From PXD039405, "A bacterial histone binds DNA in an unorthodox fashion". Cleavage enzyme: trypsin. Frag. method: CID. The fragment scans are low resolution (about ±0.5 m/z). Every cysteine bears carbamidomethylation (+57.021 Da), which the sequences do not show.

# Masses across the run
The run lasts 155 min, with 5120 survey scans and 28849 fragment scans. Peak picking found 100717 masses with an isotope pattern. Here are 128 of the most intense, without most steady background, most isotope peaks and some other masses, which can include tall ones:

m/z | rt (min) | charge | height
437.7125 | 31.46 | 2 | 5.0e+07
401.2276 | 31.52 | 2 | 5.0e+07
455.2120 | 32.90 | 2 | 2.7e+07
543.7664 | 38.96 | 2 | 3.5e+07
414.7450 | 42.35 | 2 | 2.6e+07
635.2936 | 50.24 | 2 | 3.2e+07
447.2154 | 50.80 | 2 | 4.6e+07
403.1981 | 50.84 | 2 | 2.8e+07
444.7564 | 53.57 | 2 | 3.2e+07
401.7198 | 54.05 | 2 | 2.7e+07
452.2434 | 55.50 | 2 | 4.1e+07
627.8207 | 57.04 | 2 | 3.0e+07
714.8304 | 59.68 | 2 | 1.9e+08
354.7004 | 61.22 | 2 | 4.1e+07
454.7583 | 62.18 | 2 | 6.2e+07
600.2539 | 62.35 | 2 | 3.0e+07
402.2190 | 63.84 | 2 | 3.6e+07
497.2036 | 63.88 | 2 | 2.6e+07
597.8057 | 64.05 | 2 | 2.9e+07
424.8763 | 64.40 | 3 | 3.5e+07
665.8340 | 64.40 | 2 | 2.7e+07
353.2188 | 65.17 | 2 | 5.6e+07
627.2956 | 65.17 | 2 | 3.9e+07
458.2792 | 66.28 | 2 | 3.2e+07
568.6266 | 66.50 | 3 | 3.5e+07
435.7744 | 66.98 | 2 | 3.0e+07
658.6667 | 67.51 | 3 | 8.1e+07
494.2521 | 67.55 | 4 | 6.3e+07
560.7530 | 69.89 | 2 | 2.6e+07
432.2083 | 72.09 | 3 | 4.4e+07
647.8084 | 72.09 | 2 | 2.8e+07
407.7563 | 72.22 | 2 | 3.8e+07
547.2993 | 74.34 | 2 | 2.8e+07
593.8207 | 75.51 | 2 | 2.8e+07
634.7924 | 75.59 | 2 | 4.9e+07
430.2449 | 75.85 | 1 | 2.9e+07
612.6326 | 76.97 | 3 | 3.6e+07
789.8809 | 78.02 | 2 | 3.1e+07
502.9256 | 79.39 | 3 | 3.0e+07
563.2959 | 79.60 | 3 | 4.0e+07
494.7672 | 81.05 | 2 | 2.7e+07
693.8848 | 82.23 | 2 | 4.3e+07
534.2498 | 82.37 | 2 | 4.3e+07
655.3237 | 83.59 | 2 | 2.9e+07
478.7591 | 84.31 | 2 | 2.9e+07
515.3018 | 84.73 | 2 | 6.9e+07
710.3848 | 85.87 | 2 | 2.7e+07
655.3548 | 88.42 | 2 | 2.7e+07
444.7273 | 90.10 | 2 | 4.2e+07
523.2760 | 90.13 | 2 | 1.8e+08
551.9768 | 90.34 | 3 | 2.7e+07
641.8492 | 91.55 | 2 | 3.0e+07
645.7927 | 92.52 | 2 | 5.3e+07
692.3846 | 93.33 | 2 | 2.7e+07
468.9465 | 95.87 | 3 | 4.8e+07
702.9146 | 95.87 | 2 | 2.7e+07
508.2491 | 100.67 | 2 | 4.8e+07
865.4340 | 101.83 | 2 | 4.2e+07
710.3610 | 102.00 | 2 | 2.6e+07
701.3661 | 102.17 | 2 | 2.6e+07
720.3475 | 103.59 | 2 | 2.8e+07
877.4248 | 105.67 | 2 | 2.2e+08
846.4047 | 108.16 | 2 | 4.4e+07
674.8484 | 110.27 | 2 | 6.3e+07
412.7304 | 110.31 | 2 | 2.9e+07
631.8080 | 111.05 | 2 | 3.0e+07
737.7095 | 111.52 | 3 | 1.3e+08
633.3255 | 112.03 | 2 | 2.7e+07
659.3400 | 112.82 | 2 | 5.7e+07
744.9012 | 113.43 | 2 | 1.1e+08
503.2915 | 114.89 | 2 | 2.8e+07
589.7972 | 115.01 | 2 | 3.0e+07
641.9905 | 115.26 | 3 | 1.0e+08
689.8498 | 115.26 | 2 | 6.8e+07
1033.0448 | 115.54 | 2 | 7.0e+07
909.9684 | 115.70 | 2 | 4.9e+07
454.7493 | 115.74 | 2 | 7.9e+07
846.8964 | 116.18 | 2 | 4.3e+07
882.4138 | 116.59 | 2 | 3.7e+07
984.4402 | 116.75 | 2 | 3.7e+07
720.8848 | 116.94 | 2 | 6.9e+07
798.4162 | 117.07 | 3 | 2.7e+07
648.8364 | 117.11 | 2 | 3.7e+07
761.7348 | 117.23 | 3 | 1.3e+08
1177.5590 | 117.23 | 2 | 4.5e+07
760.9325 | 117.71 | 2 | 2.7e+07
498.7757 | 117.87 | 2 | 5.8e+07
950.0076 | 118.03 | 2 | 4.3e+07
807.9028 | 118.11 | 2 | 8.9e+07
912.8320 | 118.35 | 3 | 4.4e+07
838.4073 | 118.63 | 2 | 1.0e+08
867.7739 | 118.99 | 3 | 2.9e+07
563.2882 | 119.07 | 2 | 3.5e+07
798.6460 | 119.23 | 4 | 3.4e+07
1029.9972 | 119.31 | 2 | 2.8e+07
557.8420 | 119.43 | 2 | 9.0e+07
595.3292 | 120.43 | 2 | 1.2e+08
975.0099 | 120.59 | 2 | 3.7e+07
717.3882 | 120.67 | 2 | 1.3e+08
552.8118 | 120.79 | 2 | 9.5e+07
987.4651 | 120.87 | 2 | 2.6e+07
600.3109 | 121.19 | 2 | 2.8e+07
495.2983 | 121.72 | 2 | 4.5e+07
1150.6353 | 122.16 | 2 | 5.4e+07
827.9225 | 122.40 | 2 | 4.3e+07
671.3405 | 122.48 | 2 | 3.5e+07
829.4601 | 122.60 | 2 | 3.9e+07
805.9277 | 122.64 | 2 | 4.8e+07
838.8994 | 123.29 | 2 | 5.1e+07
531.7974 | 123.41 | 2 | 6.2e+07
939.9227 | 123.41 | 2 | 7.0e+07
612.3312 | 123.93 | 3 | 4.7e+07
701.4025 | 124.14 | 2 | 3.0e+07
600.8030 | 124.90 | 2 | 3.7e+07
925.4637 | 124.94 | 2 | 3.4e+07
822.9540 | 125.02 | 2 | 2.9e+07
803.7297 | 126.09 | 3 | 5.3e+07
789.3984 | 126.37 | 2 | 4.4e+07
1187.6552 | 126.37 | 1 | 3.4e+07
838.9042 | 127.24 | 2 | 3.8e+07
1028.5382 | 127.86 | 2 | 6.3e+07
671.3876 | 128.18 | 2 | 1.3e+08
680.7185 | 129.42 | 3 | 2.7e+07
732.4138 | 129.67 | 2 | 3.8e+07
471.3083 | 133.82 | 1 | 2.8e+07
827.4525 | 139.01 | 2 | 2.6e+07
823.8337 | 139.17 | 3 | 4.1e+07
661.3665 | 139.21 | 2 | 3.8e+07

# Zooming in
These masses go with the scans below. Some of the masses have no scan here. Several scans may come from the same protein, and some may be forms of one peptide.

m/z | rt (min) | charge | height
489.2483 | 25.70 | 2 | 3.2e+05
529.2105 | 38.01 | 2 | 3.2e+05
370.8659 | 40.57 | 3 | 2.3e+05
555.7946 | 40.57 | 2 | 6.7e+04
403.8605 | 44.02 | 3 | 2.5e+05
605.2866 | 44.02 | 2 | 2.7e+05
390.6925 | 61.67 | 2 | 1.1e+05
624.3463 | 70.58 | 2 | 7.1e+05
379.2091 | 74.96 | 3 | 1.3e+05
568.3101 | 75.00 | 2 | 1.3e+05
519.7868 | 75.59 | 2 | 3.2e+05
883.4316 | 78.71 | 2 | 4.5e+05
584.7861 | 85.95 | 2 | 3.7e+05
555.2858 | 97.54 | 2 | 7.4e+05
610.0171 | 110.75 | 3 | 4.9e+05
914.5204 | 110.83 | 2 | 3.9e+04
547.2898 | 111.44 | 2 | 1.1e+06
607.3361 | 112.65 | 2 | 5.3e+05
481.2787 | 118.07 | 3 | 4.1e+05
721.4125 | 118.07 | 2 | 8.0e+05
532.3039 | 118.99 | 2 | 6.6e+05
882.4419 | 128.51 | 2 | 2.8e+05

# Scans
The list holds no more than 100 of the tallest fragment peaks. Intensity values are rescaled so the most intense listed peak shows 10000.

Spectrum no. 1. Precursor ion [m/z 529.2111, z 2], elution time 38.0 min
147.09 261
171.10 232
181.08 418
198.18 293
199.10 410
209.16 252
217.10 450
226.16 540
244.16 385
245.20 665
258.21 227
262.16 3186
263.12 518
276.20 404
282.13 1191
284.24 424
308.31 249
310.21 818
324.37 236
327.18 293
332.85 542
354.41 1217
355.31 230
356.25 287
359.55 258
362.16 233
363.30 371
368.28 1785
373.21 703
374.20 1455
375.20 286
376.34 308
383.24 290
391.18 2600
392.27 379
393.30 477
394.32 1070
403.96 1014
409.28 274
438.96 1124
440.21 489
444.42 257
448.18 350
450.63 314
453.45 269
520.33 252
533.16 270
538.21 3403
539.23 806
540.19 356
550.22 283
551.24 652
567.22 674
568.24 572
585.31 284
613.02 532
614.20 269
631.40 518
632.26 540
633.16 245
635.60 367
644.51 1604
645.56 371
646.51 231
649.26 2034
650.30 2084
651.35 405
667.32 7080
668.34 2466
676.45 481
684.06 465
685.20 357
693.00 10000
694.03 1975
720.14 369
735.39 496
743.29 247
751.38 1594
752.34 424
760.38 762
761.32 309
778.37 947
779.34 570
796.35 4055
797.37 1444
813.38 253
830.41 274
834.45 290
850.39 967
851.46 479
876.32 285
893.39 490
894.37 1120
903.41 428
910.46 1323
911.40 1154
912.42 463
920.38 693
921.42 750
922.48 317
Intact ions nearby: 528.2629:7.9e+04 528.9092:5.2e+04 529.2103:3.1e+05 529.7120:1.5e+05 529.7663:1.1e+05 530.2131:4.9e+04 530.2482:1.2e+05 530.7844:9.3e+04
Identified fragments:
147.09,y(1)
409.28,y(3)
538.21,y(4)
667.32,y(5)
796.35,y(6)
910.46,y(7)
391.18,b(3)
649.26,b(5)
911.40,b(7)
650.30,y(5)-NH3
373.21,b(3)-H2O
374.20,b(3)-NH3
632.26,b(5)-NH3
894.37,b(7)-NH3
262.16,y(2) or b(2)
778.37,b(6)-H2O or y(6)-H2O
375.20,b(3)-NH3 isotope
539.23,y(4) isotope
633.16,b(5)-NH3 isotope
651.35,y(5)-NH3 isotope
668.34,y(5) isotope
797.37,y(6) isotope
912.42,b(7) isotope
Hits:
  M[Oxidation]NEEEFDK	very high

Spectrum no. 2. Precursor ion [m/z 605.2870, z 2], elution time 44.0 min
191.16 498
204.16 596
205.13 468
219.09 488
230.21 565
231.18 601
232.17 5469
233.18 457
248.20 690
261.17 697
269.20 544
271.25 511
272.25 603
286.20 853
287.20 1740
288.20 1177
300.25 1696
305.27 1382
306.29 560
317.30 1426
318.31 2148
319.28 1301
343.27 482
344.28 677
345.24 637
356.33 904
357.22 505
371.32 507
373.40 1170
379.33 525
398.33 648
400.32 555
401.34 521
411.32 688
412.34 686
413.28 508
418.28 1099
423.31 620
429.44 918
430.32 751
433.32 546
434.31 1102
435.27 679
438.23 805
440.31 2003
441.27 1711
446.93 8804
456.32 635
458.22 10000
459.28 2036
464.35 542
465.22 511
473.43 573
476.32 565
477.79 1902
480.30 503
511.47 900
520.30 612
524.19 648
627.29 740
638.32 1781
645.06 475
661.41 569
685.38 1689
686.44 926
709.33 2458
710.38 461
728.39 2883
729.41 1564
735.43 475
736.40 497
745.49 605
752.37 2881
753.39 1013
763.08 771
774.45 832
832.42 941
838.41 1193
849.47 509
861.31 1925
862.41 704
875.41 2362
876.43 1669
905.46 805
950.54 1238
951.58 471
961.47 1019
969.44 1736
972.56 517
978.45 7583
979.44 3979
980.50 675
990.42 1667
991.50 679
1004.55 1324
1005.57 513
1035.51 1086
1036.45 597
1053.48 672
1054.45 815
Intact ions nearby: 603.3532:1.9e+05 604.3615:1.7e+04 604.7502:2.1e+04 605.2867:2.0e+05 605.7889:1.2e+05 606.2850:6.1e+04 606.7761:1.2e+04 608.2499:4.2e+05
Identified fragments:
232.17,y(2)
458.22,y(4)
745.49,y(6)
373.40,y(6) 2+
446.93,y(7) 2+
511.47,y(8) 2+
752.37,b(6)
849.47,b(7)
978.45,b(8)
1035.51,b(9)
343.27,y(3)-H2O
344.28,y(3)-NH3
728.39,y(6)-NH3
875.41,y(7)-NH3
735.43,b(6)-NH3
832.42,b(7)-NH3
961.47,b(8)-NH3
459.28,y(4) isotope
729.41,y(6)-NH3 isotope
753.39,b(6) isotope
876.43,y(7)-NH3 isotope
979.44,b(8) isotope
1036.45,b(9) isotope
Hits:
  STEFMRPEGR	very high

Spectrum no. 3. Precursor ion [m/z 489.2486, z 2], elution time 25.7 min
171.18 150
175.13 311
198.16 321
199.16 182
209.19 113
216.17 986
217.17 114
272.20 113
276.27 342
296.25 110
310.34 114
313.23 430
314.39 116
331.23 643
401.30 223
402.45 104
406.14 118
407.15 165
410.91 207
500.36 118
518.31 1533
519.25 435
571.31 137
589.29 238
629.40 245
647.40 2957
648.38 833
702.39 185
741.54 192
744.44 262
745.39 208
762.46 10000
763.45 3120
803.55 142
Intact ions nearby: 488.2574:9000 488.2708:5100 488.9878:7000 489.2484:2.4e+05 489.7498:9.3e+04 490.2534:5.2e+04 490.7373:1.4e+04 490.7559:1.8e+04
Identified fragments:
175.13,y(1)
276.27,y(2)
518.31,y(4)
647.40,y(5)
762.46,y(6)
216.17,b(2)
331.23,b(3)
589.29,b(5)
702.39,b(6)
629.40,y(5)-H2O
744.44,y(6)-H2O
198.16,b(2)-H2O
313.23,b(3)-H2O
519.25,y(4) isotope
648.38,y(5) isotope
763.45,y(6) isotope
Hits:
  SKDEELTR	very high

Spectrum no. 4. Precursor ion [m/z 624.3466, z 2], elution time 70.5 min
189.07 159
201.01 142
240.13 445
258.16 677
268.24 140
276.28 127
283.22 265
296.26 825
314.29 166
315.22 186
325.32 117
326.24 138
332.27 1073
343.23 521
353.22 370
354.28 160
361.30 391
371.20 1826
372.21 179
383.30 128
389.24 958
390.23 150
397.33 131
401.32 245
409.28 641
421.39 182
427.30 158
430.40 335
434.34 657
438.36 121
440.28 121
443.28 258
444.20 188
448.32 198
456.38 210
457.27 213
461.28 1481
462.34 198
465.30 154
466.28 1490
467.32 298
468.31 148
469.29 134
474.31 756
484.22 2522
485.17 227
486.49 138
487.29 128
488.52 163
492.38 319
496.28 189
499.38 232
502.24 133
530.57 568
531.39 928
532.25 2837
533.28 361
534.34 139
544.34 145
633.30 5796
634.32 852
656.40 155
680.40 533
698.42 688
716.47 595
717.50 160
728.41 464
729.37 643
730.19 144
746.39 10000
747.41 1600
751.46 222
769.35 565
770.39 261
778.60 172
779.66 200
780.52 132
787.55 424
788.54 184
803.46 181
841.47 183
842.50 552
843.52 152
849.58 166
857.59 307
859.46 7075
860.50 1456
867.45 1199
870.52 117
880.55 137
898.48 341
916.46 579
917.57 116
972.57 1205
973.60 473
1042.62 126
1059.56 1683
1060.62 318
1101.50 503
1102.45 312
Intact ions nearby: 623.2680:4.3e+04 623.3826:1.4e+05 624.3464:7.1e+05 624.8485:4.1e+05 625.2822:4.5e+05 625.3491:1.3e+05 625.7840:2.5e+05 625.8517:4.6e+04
Identified fragments:
332.27,y(3)
461.28,y(4)
532.25,y(5)
633.30,y(6)
746.39,y(7)
859.46,y(8)
430.40,y(8) 2+
972.57,y(9)
1059.56,y(10)
389.24,b(4)
716.47,b(7)
787.55,b(8)
916.46,b(9)
1101.50,b(11)
443.28,y(4)-H2O
728.41,y(7)-H2O
729.37,y(7)-NH3
842.50,y(8)-NH3
371.20,b(4)-H2O
484.22,b(5)-H2O
698.42,b(7)-H2O
769.35,b(8)-H2O
898.48,b(9)-H2O
361.30,a(4)
474.31,a(5)
372.21,b(4)-H2O isotope
390.23,b(4) isotope
462.34,y(4) isotope
485.17,b(5)-H2O isotope
533.28,y(5) isotope
634.32,y(6) isotope
717.50,b(7) isotope
730.19,y(7)-NH3 isotope
747.41,y(7) isotope
770.39,b(8)-H2O isotope
788.54,b(8) isotope
843.52,y(8)-NH3 isotope
860.50,y(8) isotope
917.57,b(9) isotope
1060.62,y(10) isotope
1102.45,b(11) isotope
Hits:
  TSSIIITAEGQK	low
  TSSILITAEGQK	low
Leucine and isoleucine cannot be told apart here.

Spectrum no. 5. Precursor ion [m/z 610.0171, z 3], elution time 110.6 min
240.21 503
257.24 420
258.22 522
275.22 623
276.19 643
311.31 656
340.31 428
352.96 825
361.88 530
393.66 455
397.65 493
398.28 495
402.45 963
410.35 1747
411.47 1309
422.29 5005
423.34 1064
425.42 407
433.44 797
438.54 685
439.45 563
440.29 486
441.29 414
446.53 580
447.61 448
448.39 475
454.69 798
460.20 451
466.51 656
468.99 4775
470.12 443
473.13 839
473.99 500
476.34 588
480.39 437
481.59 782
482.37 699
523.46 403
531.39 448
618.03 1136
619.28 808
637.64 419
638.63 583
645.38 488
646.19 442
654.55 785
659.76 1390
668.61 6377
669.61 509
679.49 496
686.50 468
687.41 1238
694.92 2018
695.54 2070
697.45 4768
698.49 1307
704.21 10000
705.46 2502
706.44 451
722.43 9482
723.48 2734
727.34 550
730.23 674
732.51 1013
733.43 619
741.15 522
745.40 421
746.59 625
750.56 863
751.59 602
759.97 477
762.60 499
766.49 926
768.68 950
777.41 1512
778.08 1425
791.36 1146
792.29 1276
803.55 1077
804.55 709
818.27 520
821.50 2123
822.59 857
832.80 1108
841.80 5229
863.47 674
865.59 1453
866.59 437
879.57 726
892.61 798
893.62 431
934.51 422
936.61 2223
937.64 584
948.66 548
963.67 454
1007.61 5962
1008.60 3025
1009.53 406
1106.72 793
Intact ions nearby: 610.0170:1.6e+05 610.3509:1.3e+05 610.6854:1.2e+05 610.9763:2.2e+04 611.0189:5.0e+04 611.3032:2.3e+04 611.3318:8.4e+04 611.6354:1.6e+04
Identified fragments:
275.22,y(2)
422.29,y(3)
722.43,y(6)
821.50,y(7)
892.61,y(8)
963.67,y(9)
697.45,b(6)
865.59,b(8)
936.61,b(9)
468.99,b(9) 2+
1007.61,b(10)
1106.72,b(11)
618.03,b(12) 2+
668.61,b(13) 2+
704.21,b(14) 2+
841.80,b(16) 2+
257.24,y(2)-H2O
258.22,y(2)-NH3
476.34,y(4)-NH3
803.55,y(7)-H2O
679.49,b(6)-H2O
694.92,b(14)-H2O 2+
768.68,b(15)-H2O 2+
766.49,a(7)
777.41,b(15) 2+ or b(7)-NH3
423.34,y(3) isotope
698.49,b(6) isotope
723.48,y(6) isotope
822.59,y(7) isotope
866.59,b(8) isotope
893.62,y(8) isotope
937.64,b(9) isotope
1008.60,b(10) isotope
Hits:
  KLNIEVPAAAVQTAFQK	very high

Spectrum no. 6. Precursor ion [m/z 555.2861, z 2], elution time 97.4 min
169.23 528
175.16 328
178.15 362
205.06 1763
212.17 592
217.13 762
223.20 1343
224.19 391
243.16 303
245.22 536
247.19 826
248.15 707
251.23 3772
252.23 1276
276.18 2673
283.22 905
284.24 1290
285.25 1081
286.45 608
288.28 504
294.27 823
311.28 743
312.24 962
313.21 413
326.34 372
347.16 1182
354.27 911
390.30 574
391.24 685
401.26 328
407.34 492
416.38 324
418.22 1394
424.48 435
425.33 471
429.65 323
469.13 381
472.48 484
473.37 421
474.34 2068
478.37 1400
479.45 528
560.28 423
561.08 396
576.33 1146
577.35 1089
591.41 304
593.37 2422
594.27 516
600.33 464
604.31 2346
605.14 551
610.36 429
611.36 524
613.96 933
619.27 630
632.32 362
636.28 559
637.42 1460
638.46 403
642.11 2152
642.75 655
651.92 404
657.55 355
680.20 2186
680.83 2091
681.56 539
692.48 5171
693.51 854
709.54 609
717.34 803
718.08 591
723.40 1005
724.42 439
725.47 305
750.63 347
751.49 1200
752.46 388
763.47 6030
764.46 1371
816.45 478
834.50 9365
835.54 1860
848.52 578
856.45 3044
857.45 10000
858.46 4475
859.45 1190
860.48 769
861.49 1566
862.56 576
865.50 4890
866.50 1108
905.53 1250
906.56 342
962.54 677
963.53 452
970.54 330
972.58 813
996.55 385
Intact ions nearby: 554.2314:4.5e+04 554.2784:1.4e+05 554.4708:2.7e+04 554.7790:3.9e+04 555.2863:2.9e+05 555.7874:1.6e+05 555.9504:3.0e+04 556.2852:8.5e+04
Identified fragments:
294.27,y(2)
407.34,y(3)
478.37,y(4)
593.37,y(5)
692.48,y(6)
763.47,y(7)
834.50,y(8)
905.53,y(9)
962.54,y(10)
205.06,b(2)
276.18,b(3)
347.16,b(4)
418.22,b(5)
632.32,b(7)
963.53,b(10)
576.33,y(5)-NH3
604.31,a(7)
479.45,y(4) isotope
594.27,y(5) isotope
693.51,y(6) isotope
764.46,y(7) isotope
835.54,y(8) isotope
906.56,y(9) isotope
Hits:
  M[Oxidation]GAAAVDALFK	very high

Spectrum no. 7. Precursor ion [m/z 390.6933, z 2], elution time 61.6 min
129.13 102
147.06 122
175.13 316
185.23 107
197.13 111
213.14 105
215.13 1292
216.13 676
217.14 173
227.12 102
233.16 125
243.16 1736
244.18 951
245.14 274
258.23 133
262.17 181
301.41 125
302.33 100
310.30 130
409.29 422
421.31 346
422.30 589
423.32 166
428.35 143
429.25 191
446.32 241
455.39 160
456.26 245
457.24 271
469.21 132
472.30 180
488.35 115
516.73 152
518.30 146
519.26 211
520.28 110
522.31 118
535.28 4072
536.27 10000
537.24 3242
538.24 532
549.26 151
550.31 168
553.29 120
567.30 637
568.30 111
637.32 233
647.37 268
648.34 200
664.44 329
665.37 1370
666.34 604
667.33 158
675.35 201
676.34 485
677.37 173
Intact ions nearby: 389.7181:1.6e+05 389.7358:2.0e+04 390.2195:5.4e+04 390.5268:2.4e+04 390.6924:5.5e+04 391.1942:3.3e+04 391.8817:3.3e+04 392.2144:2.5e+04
Identified fragments:
175.13,y(2)
409.29,y(4)
243.16,b(2)
519.26,b(4)
215.13,a(2)
Hits:
  LEEFSGV	high

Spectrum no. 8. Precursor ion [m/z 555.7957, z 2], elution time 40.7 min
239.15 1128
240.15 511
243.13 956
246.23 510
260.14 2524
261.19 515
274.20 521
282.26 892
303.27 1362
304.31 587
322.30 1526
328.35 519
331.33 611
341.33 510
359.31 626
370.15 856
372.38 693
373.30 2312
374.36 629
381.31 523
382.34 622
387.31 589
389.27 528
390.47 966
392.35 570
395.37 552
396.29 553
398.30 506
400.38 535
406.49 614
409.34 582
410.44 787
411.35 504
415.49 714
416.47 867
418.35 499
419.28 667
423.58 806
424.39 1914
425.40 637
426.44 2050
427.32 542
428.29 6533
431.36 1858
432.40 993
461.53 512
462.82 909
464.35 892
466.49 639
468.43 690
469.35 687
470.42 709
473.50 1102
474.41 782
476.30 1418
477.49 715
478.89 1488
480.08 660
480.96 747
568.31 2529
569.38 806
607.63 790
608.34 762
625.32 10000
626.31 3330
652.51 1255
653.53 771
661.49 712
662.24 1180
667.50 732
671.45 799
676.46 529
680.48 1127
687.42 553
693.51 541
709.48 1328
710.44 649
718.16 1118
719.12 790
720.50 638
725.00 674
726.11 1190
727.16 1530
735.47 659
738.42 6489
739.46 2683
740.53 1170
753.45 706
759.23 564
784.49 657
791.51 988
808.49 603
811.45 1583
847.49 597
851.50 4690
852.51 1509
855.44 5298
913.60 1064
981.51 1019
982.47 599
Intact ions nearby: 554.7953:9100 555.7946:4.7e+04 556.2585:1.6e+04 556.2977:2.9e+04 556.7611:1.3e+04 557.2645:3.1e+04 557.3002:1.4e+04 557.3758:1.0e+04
Identified fragments:
303.27,y(2)
431.36,y(3)
568.31,y(4)
625.32,y(5)
738.42,y(6)
851.50,y(7)
426.44,y(7) 2+
260.14,b(2)
373.30,b(3)
680.48,b(6)
808.49,b(7)
608.34,y(5)-NH3
791.51,b(7)-NH3
374.36,b(3) isotope
569.38,y(4) isotope
626.31,y(5) isotope
739.46,y(6) isotope
852.51,y(7) isotope
Hits:
  VCILGHQQR	very high

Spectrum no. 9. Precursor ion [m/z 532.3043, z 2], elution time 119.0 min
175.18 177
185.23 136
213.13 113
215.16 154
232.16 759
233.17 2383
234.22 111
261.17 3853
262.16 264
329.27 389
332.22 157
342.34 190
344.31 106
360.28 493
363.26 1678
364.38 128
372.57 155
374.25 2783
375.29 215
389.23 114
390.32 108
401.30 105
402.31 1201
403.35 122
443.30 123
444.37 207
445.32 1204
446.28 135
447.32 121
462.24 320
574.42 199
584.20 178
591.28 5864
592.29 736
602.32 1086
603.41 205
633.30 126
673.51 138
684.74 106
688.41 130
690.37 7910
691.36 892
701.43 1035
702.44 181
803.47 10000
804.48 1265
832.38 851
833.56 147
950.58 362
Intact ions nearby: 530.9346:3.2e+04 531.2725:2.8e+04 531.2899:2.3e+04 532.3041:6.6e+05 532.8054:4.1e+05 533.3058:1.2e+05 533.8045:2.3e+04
Identified fragments:
232.16,y(2)
363.26,y(3)
462.24,y(4)
591.28,y(5)
690.37,y(6)
803.47,y(7)
402.31,y(7) 2+
950.58,y(8)
261.17,b(2)
374.25,b(3)
602.32,b(5)
701.43,b(6)
832.38,b(7)
444.37,y(4)-H2O
233.17,a(2)
445.32,a(4) or y(4)-NH3
364.38,y(3) isotope
375.29,b(3) isotope
592.29,y(5) isotope
603.41,b(5) isotope
691.36,y(6) isotope
702.44,b(6) isotope
804.48,y(7) isotope
833.56,b(7) isotope
Hits:
  LFIVEVMGR	very high

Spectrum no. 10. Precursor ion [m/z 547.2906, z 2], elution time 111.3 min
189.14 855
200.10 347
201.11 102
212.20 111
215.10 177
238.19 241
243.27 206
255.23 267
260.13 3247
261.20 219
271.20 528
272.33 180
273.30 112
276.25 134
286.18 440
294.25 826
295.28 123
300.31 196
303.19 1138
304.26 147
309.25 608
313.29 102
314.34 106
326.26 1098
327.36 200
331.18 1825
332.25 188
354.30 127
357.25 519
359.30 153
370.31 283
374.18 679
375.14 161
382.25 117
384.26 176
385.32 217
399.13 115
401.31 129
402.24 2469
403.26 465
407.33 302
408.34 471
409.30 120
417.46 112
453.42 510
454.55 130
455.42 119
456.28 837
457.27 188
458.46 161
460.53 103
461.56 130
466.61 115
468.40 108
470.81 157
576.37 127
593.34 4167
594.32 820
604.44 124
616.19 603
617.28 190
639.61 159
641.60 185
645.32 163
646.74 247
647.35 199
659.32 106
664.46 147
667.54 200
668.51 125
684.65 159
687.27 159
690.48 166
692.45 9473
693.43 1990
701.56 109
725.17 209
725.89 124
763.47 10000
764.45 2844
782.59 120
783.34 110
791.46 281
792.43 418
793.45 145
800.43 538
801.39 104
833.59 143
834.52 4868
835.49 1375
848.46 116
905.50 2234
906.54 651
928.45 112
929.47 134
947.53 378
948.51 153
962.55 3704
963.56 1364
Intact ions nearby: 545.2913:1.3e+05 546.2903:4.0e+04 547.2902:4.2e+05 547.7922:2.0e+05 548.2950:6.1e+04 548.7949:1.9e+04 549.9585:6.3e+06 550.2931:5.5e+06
Relative to scan 6, the neutral mass is about 15.99 Da lighter. Recurring here: scan 6's y(2), y(3), y(5), y(6), y(7), y(8), y(9) and y(10). Shifted by that mass: that scan's b(2) to 189.14, b(3) to 260.13, b(4) to 331.18, b(5) to 402.24, b(7) to 616.19.
Identified fragments:
294.25,y(2)
407.33,y(3)
593.34,y(5)
692.45,y(6)
763.47,y(7)
834.52,y(8)
905.50,y(9)
453.42,y(9) 2+
962.55,y(10)
189.14,b(2)
260.13,b(3)
331.18,b(4)
402.24,b(5)
616.19,b(7)
800.43,b(9)
947.53,b(10)
303.19,a(4)
374.18,a(5)
403.26,b(5) isotope
594.32,y(5) isotope
617.28,b(7) isotope
693.43,y(6) isotope
764.45,y(7) isotope
801.39,b(9) isotope
835.49,y(8) isotope
906.54,y(9) isotope
948.51,b(10) isotope
963.56,y(10) isotope
Hits:
  MGAAAVDALFK	very high

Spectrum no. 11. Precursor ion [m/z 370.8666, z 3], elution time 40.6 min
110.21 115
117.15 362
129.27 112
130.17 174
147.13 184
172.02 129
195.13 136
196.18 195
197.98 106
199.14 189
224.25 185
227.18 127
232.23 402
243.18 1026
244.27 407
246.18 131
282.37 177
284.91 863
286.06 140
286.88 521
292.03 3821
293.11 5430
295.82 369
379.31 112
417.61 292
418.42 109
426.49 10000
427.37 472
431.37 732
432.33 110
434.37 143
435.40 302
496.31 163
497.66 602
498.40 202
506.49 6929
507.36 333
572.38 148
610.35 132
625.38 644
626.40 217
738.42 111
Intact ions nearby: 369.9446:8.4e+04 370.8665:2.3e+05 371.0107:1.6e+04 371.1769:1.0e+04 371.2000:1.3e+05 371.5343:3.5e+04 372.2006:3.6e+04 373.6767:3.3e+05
Same neutral mass as scan 8, in a different charge state and at about the same time. Recurring here: scan 8's y(3), y(5) and y(7) 2+.
Identified fragments:
431.37,y(3)
284.91,y(4) 2+
625.38,y(5)
426.49,y(7) 2+
506.49,y(8) 2+
232.23,a(2)
243.18,b(2)-NH3 or b(4) 2+
432.33,y(3) isotope
626.40,y(5) isotope
Hits:
  VCILGHQQR	very high

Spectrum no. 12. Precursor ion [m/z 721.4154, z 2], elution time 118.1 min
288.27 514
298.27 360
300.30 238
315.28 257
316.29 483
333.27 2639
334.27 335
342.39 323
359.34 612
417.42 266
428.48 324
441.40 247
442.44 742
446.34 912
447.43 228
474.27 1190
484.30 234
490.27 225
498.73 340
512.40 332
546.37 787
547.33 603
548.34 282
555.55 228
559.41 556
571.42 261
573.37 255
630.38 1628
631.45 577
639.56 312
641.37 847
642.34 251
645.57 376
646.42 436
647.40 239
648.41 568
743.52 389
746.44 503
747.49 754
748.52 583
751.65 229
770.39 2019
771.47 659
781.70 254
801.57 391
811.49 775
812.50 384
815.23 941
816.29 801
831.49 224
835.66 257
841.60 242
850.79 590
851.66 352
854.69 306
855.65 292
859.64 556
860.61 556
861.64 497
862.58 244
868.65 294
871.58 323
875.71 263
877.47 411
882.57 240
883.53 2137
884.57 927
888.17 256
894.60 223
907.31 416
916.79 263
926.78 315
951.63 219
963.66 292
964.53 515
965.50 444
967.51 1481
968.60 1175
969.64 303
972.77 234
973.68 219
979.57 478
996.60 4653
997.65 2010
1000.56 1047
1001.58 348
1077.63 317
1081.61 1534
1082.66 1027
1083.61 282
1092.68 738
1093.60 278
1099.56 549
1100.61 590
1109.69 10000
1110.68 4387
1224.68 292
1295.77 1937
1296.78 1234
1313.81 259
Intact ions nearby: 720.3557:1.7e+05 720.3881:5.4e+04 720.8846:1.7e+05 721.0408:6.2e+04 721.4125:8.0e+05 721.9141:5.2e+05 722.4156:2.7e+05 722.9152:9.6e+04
Identified fragments:
333.27,y(2)
446.34,y(3)
559.41,y(4)
801.57,y(6)
512.40,b(4)
641.37,b(5)
770.39,b(6)
883.53,b(7)
996.60,b(8)
1109.69,b(9)
1295.77,b(10)
315.28,y(2)-H2O
979.57,b(8)-NH3
1092.68,b(9)-NH3
484.30,a(4)
447.43,y(3) isotope
642.34,b(5) isotope
771.47,b(6) isotope
884.57,b(7) isotope
997.65,b(8) isotope
1093.60,b(9)-NH3 isotope
1110.68,b(9) isotope
1296.78,b(10) isotope
Hits:
  RNQLEELLIWK	very high

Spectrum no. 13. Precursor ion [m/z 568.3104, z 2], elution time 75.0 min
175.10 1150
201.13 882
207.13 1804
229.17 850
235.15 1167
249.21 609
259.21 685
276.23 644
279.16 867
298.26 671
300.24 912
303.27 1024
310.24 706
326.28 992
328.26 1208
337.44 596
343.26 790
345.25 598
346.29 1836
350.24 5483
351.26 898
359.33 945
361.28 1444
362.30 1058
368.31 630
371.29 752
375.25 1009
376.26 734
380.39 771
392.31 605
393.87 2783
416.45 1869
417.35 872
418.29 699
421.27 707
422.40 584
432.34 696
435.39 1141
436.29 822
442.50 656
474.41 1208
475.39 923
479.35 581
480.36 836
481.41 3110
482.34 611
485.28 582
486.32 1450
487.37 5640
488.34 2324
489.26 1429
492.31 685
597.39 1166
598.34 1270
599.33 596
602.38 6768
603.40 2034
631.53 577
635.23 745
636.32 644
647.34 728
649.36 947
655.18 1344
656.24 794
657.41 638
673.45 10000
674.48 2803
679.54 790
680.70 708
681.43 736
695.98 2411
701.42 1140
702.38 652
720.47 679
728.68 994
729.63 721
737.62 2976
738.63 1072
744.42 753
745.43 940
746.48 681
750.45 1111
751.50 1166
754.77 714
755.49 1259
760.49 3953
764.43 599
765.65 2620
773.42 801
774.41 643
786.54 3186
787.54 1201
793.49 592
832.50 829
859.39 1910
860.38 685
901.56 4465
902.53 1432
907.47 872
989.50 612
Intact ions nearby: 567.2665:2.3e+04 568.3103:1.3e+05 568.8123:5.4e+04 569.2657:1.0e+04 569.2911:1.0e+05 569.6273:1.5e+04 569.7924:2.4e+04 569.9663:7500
Identified fragments:
303.27,y(2)
416.45,y(3)
487.37,y(4)
602.38,y(5)
673.45,y(6)
786.54,y(7)
393.87,y(7) 2+
901.56,y(8)
235.15,b(2)
350.24,b(3)
649.36,b(6)
720.47,b(7)
989.50,b(9)
207.13,a(2)
351.26,b(3) isotope
488.34,y(4) isotope
603.40,y(5) isotope
674.48,y(6) isotope
787.54,y(7) isotope
902.53,y(8) isotope
Hits:
  AYDLADAIRK	very high

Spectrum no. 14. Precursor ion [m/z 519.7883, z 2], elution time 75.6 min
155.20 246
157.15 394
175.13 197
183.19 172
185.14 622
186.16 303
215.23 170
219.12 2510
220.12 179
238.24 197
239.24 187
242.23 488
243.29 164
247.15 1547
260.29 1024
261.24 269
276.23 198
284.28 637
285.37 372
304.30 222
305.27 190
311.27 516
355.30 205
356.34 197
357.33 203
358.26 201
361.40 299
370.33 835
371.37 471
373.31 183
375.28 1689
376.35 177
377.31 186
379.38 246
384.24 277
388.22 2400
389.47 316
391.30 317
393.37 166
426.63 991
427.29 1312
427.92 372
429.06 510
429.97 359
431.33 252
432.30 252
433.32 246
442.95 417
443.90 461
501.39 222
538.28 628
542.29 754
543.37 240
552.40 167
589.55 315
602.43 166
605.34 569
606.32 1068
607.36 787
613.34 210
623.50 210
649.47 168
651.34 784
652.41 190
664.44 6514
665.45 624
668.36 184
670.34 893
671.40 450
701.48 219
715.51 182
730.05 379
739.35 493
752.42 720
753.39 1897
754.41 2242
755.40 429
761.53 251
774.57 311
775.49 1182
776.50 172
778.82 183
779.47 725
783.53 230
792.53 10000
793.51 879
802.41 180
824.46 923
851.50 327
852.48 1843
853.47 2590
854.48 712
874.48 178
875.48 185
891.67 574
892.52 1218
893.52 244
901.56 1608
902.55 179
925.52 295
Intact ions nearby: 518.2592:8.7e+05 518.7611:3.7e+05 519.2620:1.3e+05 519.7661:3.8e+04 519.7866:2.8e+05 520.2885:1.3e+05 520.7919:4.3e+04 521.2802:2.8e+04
Identified fragments:
260.29,y(2)
388.22,y(3)
501.39,y(4)
664.44,y(5)
792.53,y(6)
891.67,y(7)
247.15,b(2)
375.28,b(3)
538.28,b(4)
651.34,b(5)
779.47,b(6)
892.52,b(7)
242.23,y(2)-H2O
370.33,y(3)-H2O
775.49,y(6)-NH3
219.12,a(2)
376.35,b(3) isotope
652.41,b(5) isotope
665.45,y(5) isotope
776.50,y(6)-NH3 isotope
793.51,y(6) isotope
893.52,b(7) isotope
Hits:
  M[Oxidation]VQYLQIK	very high

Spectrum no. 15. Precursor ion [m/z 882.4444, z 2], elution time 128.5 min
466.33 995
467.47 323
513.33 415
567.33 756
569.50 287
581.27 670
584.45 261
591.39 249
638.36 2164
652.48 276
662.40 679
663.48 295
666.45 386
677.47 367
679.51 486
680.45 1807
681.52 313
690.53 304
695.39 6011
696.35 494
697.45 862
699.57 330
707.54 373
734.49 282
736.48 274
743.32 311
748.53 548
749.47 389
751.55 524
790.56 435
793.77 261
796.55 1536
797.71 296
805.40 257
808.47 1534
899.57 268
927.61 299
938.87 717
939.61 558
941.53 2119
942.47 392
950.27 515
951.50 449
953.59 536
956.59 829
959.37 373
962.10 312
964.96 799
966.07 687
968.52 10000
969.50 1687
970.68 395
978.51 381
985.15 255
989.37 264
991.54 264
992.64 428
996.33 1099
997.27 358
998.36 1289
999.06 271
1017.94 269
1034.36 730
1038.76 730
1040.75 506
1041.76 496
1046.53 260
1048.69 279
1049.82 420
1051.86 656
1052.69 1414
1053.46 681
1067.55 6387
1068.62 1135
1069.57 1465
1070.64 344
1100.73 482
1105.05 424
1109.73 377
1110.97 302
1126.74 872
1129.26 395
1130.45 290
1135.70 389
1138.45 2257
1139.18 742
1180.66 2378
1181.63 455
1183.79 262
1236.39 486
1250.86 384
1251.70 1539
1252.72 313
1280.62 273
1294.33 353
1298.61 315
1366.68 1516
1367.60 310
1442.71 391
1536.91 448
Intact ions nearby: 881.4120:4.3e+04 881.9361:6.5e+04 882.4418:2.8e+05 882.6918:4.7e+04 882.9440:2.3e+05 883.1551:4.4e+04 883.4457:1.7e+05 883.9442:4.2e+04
Identified fragments:
466.33,y(4)
581.27,y(5)
638.36,y(6)
695.39,y(7)
808.47,y(8)
968.52,y(9)
1067.55,y(10)
1180.66,y(11)
1251.70,y(12)
1366.68,y(13)
1536.91,y(15)
513.33,b(5)
584.45,b(6)
697.45,b(7)
796.55,b(8)
956.59,b(9)
1069.57,b(10)
1126.74,b(11)
1183.79,b(12)
1442.71,b(15)
677.47,y(7)-H2O
567.33,b(6)-NH3
679.51,b(7)-H2O
680.45,b(7)-NH3
939.61,b(9)-NH3
1052.69,b(10)-NH3
1109.73,b(11)-NH3
1280.62,b(13)-H2O
467.47,y(4) isotope
681.52,b(7)-NH3 isotope
696.35,y(7) isotope
797.71,b(8) isotope
969.50,y(9) isotope
1068.62,y(10) isotope
1070.64,b(10) isotope
1181.63,y(11) isotope
1252.72,y(12) isotope
1367.60,y(13) isotope
Hits:
  NLGLDALVCIGGDGSFR	moderate
  NLGIDALVCIGGDGSFR	very low
Leucine and isoleucine cannot be told apart here.

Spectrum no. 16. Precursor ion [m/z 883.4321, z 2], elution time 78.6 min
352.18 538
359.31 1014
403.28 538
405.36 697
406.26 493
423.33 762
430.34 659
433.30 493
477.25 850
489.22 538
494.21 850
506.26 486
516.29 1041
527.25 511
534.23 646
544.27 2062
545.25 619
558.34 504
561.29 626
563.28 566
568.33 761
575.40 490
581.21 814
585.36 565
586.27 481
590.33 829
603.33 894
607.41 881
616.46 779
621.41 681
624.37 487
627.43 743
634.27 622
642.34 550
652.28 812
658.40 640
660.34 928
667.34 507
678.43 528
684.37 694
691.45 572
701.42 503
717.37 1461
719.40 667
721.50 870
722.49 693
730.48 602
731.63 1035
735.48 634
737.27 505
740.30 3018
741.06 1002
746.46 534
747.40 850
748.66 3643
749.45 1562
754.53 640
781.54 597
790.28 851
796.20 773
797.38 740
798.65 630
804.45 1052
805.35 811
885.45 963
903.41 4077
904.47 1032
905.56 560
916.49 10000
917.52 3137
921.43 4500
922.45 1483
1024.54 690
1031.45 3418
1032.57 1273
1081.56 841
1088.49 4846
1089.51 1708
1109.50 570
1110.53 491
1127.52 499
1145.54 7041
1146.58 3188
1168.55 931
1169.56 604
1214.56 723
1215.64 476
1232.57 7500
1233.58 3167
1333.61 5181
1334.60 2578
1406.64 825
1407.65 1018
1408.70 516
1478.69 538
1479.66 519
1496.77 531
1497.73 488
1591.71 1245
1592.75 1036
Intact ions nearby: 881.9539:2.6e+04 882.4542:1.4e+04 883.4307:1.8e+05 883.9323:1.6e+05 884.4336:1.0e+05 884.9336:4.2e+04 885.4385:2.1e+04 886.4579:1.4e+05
Identified fragments:
359.31,y(3)
430.34,y(4)
544.27,y(5)
691.45,y(6)
916.49,y(9)
1031.45,y(10)
1088.49,y(11)
1145.54,y(12)
1232.57,y(13)
1333.61,y(14)
667.34,y(14) 2+
1496.77,y(15)
748.66,y(15) 2+
433.30,b(4)
534.23,b(5)
621.41,b(6)
678.43,b(7)
735.48,b(8)
921.43,b(10)
1407.65,b(15)
1591.71,b(17)
527.25,y(5)-NH3
1127.52,y(12)-H2O
1214.56,y(13)-H2O
516.29,b(5)-H2O
603.33,b(6)-H2O
660.34,b(7)-H2O
717.37,b(8)-H2O
903.41,b(10)-H2O
506.26,a(5)
545.25,y(5) isotope
904.47,b(10)-H2O isotope
917.52,y(9) isotope
922.45,b(10) isotope
1032.57,y(10) isotope
1089.51,y(11) isotope
1146.58,y(12) isotope
1233.58,y(13) isotope
1334.60,y(14) isotope
1408.70,b(15) isotope
1497.73,y(15) isotope
1592.75,b(17) isotope
Hits:
  IGVYTSGGDAPGM[Oxidation]NAAIR	very high

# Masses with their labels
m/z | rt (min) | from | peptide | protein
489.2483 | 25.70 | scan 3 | SKDEELTR | Uncharacterized protein (Q6MPU5)
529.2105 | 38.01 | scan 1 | M[Oxidation]NEEEFDK | Uncharacterized protein (Q6MPU5)
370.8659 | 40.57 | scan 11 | VCILGHQQR | pfkA
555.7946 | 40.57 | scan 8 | VCILGHQQR | pfkA
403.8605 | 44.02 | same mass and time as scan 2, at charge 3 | STEFMRPEGR | pfkA
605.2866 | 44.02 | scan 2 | STEFMRPEGR | pfkA
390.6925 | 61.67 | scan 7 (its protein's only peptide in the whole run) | LEEFSGV | Terminase (A0AAN1AHD5) (rests on one peptide)
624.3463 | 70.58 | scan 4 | TSSIIITAEGQK (I or L uncertain) | pfkA
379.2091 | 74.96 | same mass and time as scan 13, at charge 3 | AYDLADAIRK | pfkA
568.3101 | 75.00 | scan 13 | AYDLADAIRK | pfkA
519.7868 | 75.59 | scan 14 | M[Oxidation]VQYLQIK | Uncharacterized protein (Q6MPU5)
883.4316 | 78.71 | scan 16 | IGVYTSGGDAPGM[Oxidation]NAAIR | pfkA
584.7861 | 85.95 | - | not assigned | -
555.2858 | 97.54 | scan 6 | M[Oxidation]GAAAVDALFK | pfkA
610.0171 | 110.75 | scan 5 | KLNIEVPAAAVQTAFQK | tig
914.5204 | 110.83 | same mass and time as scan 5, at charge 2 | KLNIEVPAAAVQTAFQK | tig
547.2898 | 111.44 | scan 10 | MGAAAVDALFK | pfkA
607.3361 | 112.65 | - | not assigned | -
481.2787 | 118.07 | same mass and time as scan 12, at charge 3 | RNQLEELLIWK | Uncharacterized protein (Q6MPU5)
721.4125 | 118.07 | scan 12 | RNQLEELLIWK | Uncharacterized protein (Q6MPU5)
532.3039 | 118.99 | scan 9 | LFIVEVMGR | pfkA
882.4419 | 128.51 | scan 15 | NLGLDALVCIGGDGSFR (I or L uncertain) | pfkA

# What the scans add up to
- Scans 1, 3, 12 and 14: 4 peptides of Uncharacterized protein (Bd0746, Q6MPU5). These scans cover residues 27-37, 85-92, 103-110 and 120-127 of its 161 residues.
- Scans 2, 4, 6, 8, 9, 10, 11, 13, 15 and 16: 8 peptides of ATP-dependent 6-phosphofructokinase (pfkA, Q6MI00). These scans cover residues 11-28, 80-89, 98-114, 171-179, 222-233, 237-246, 254-262 and 277-287 of its 329 residues.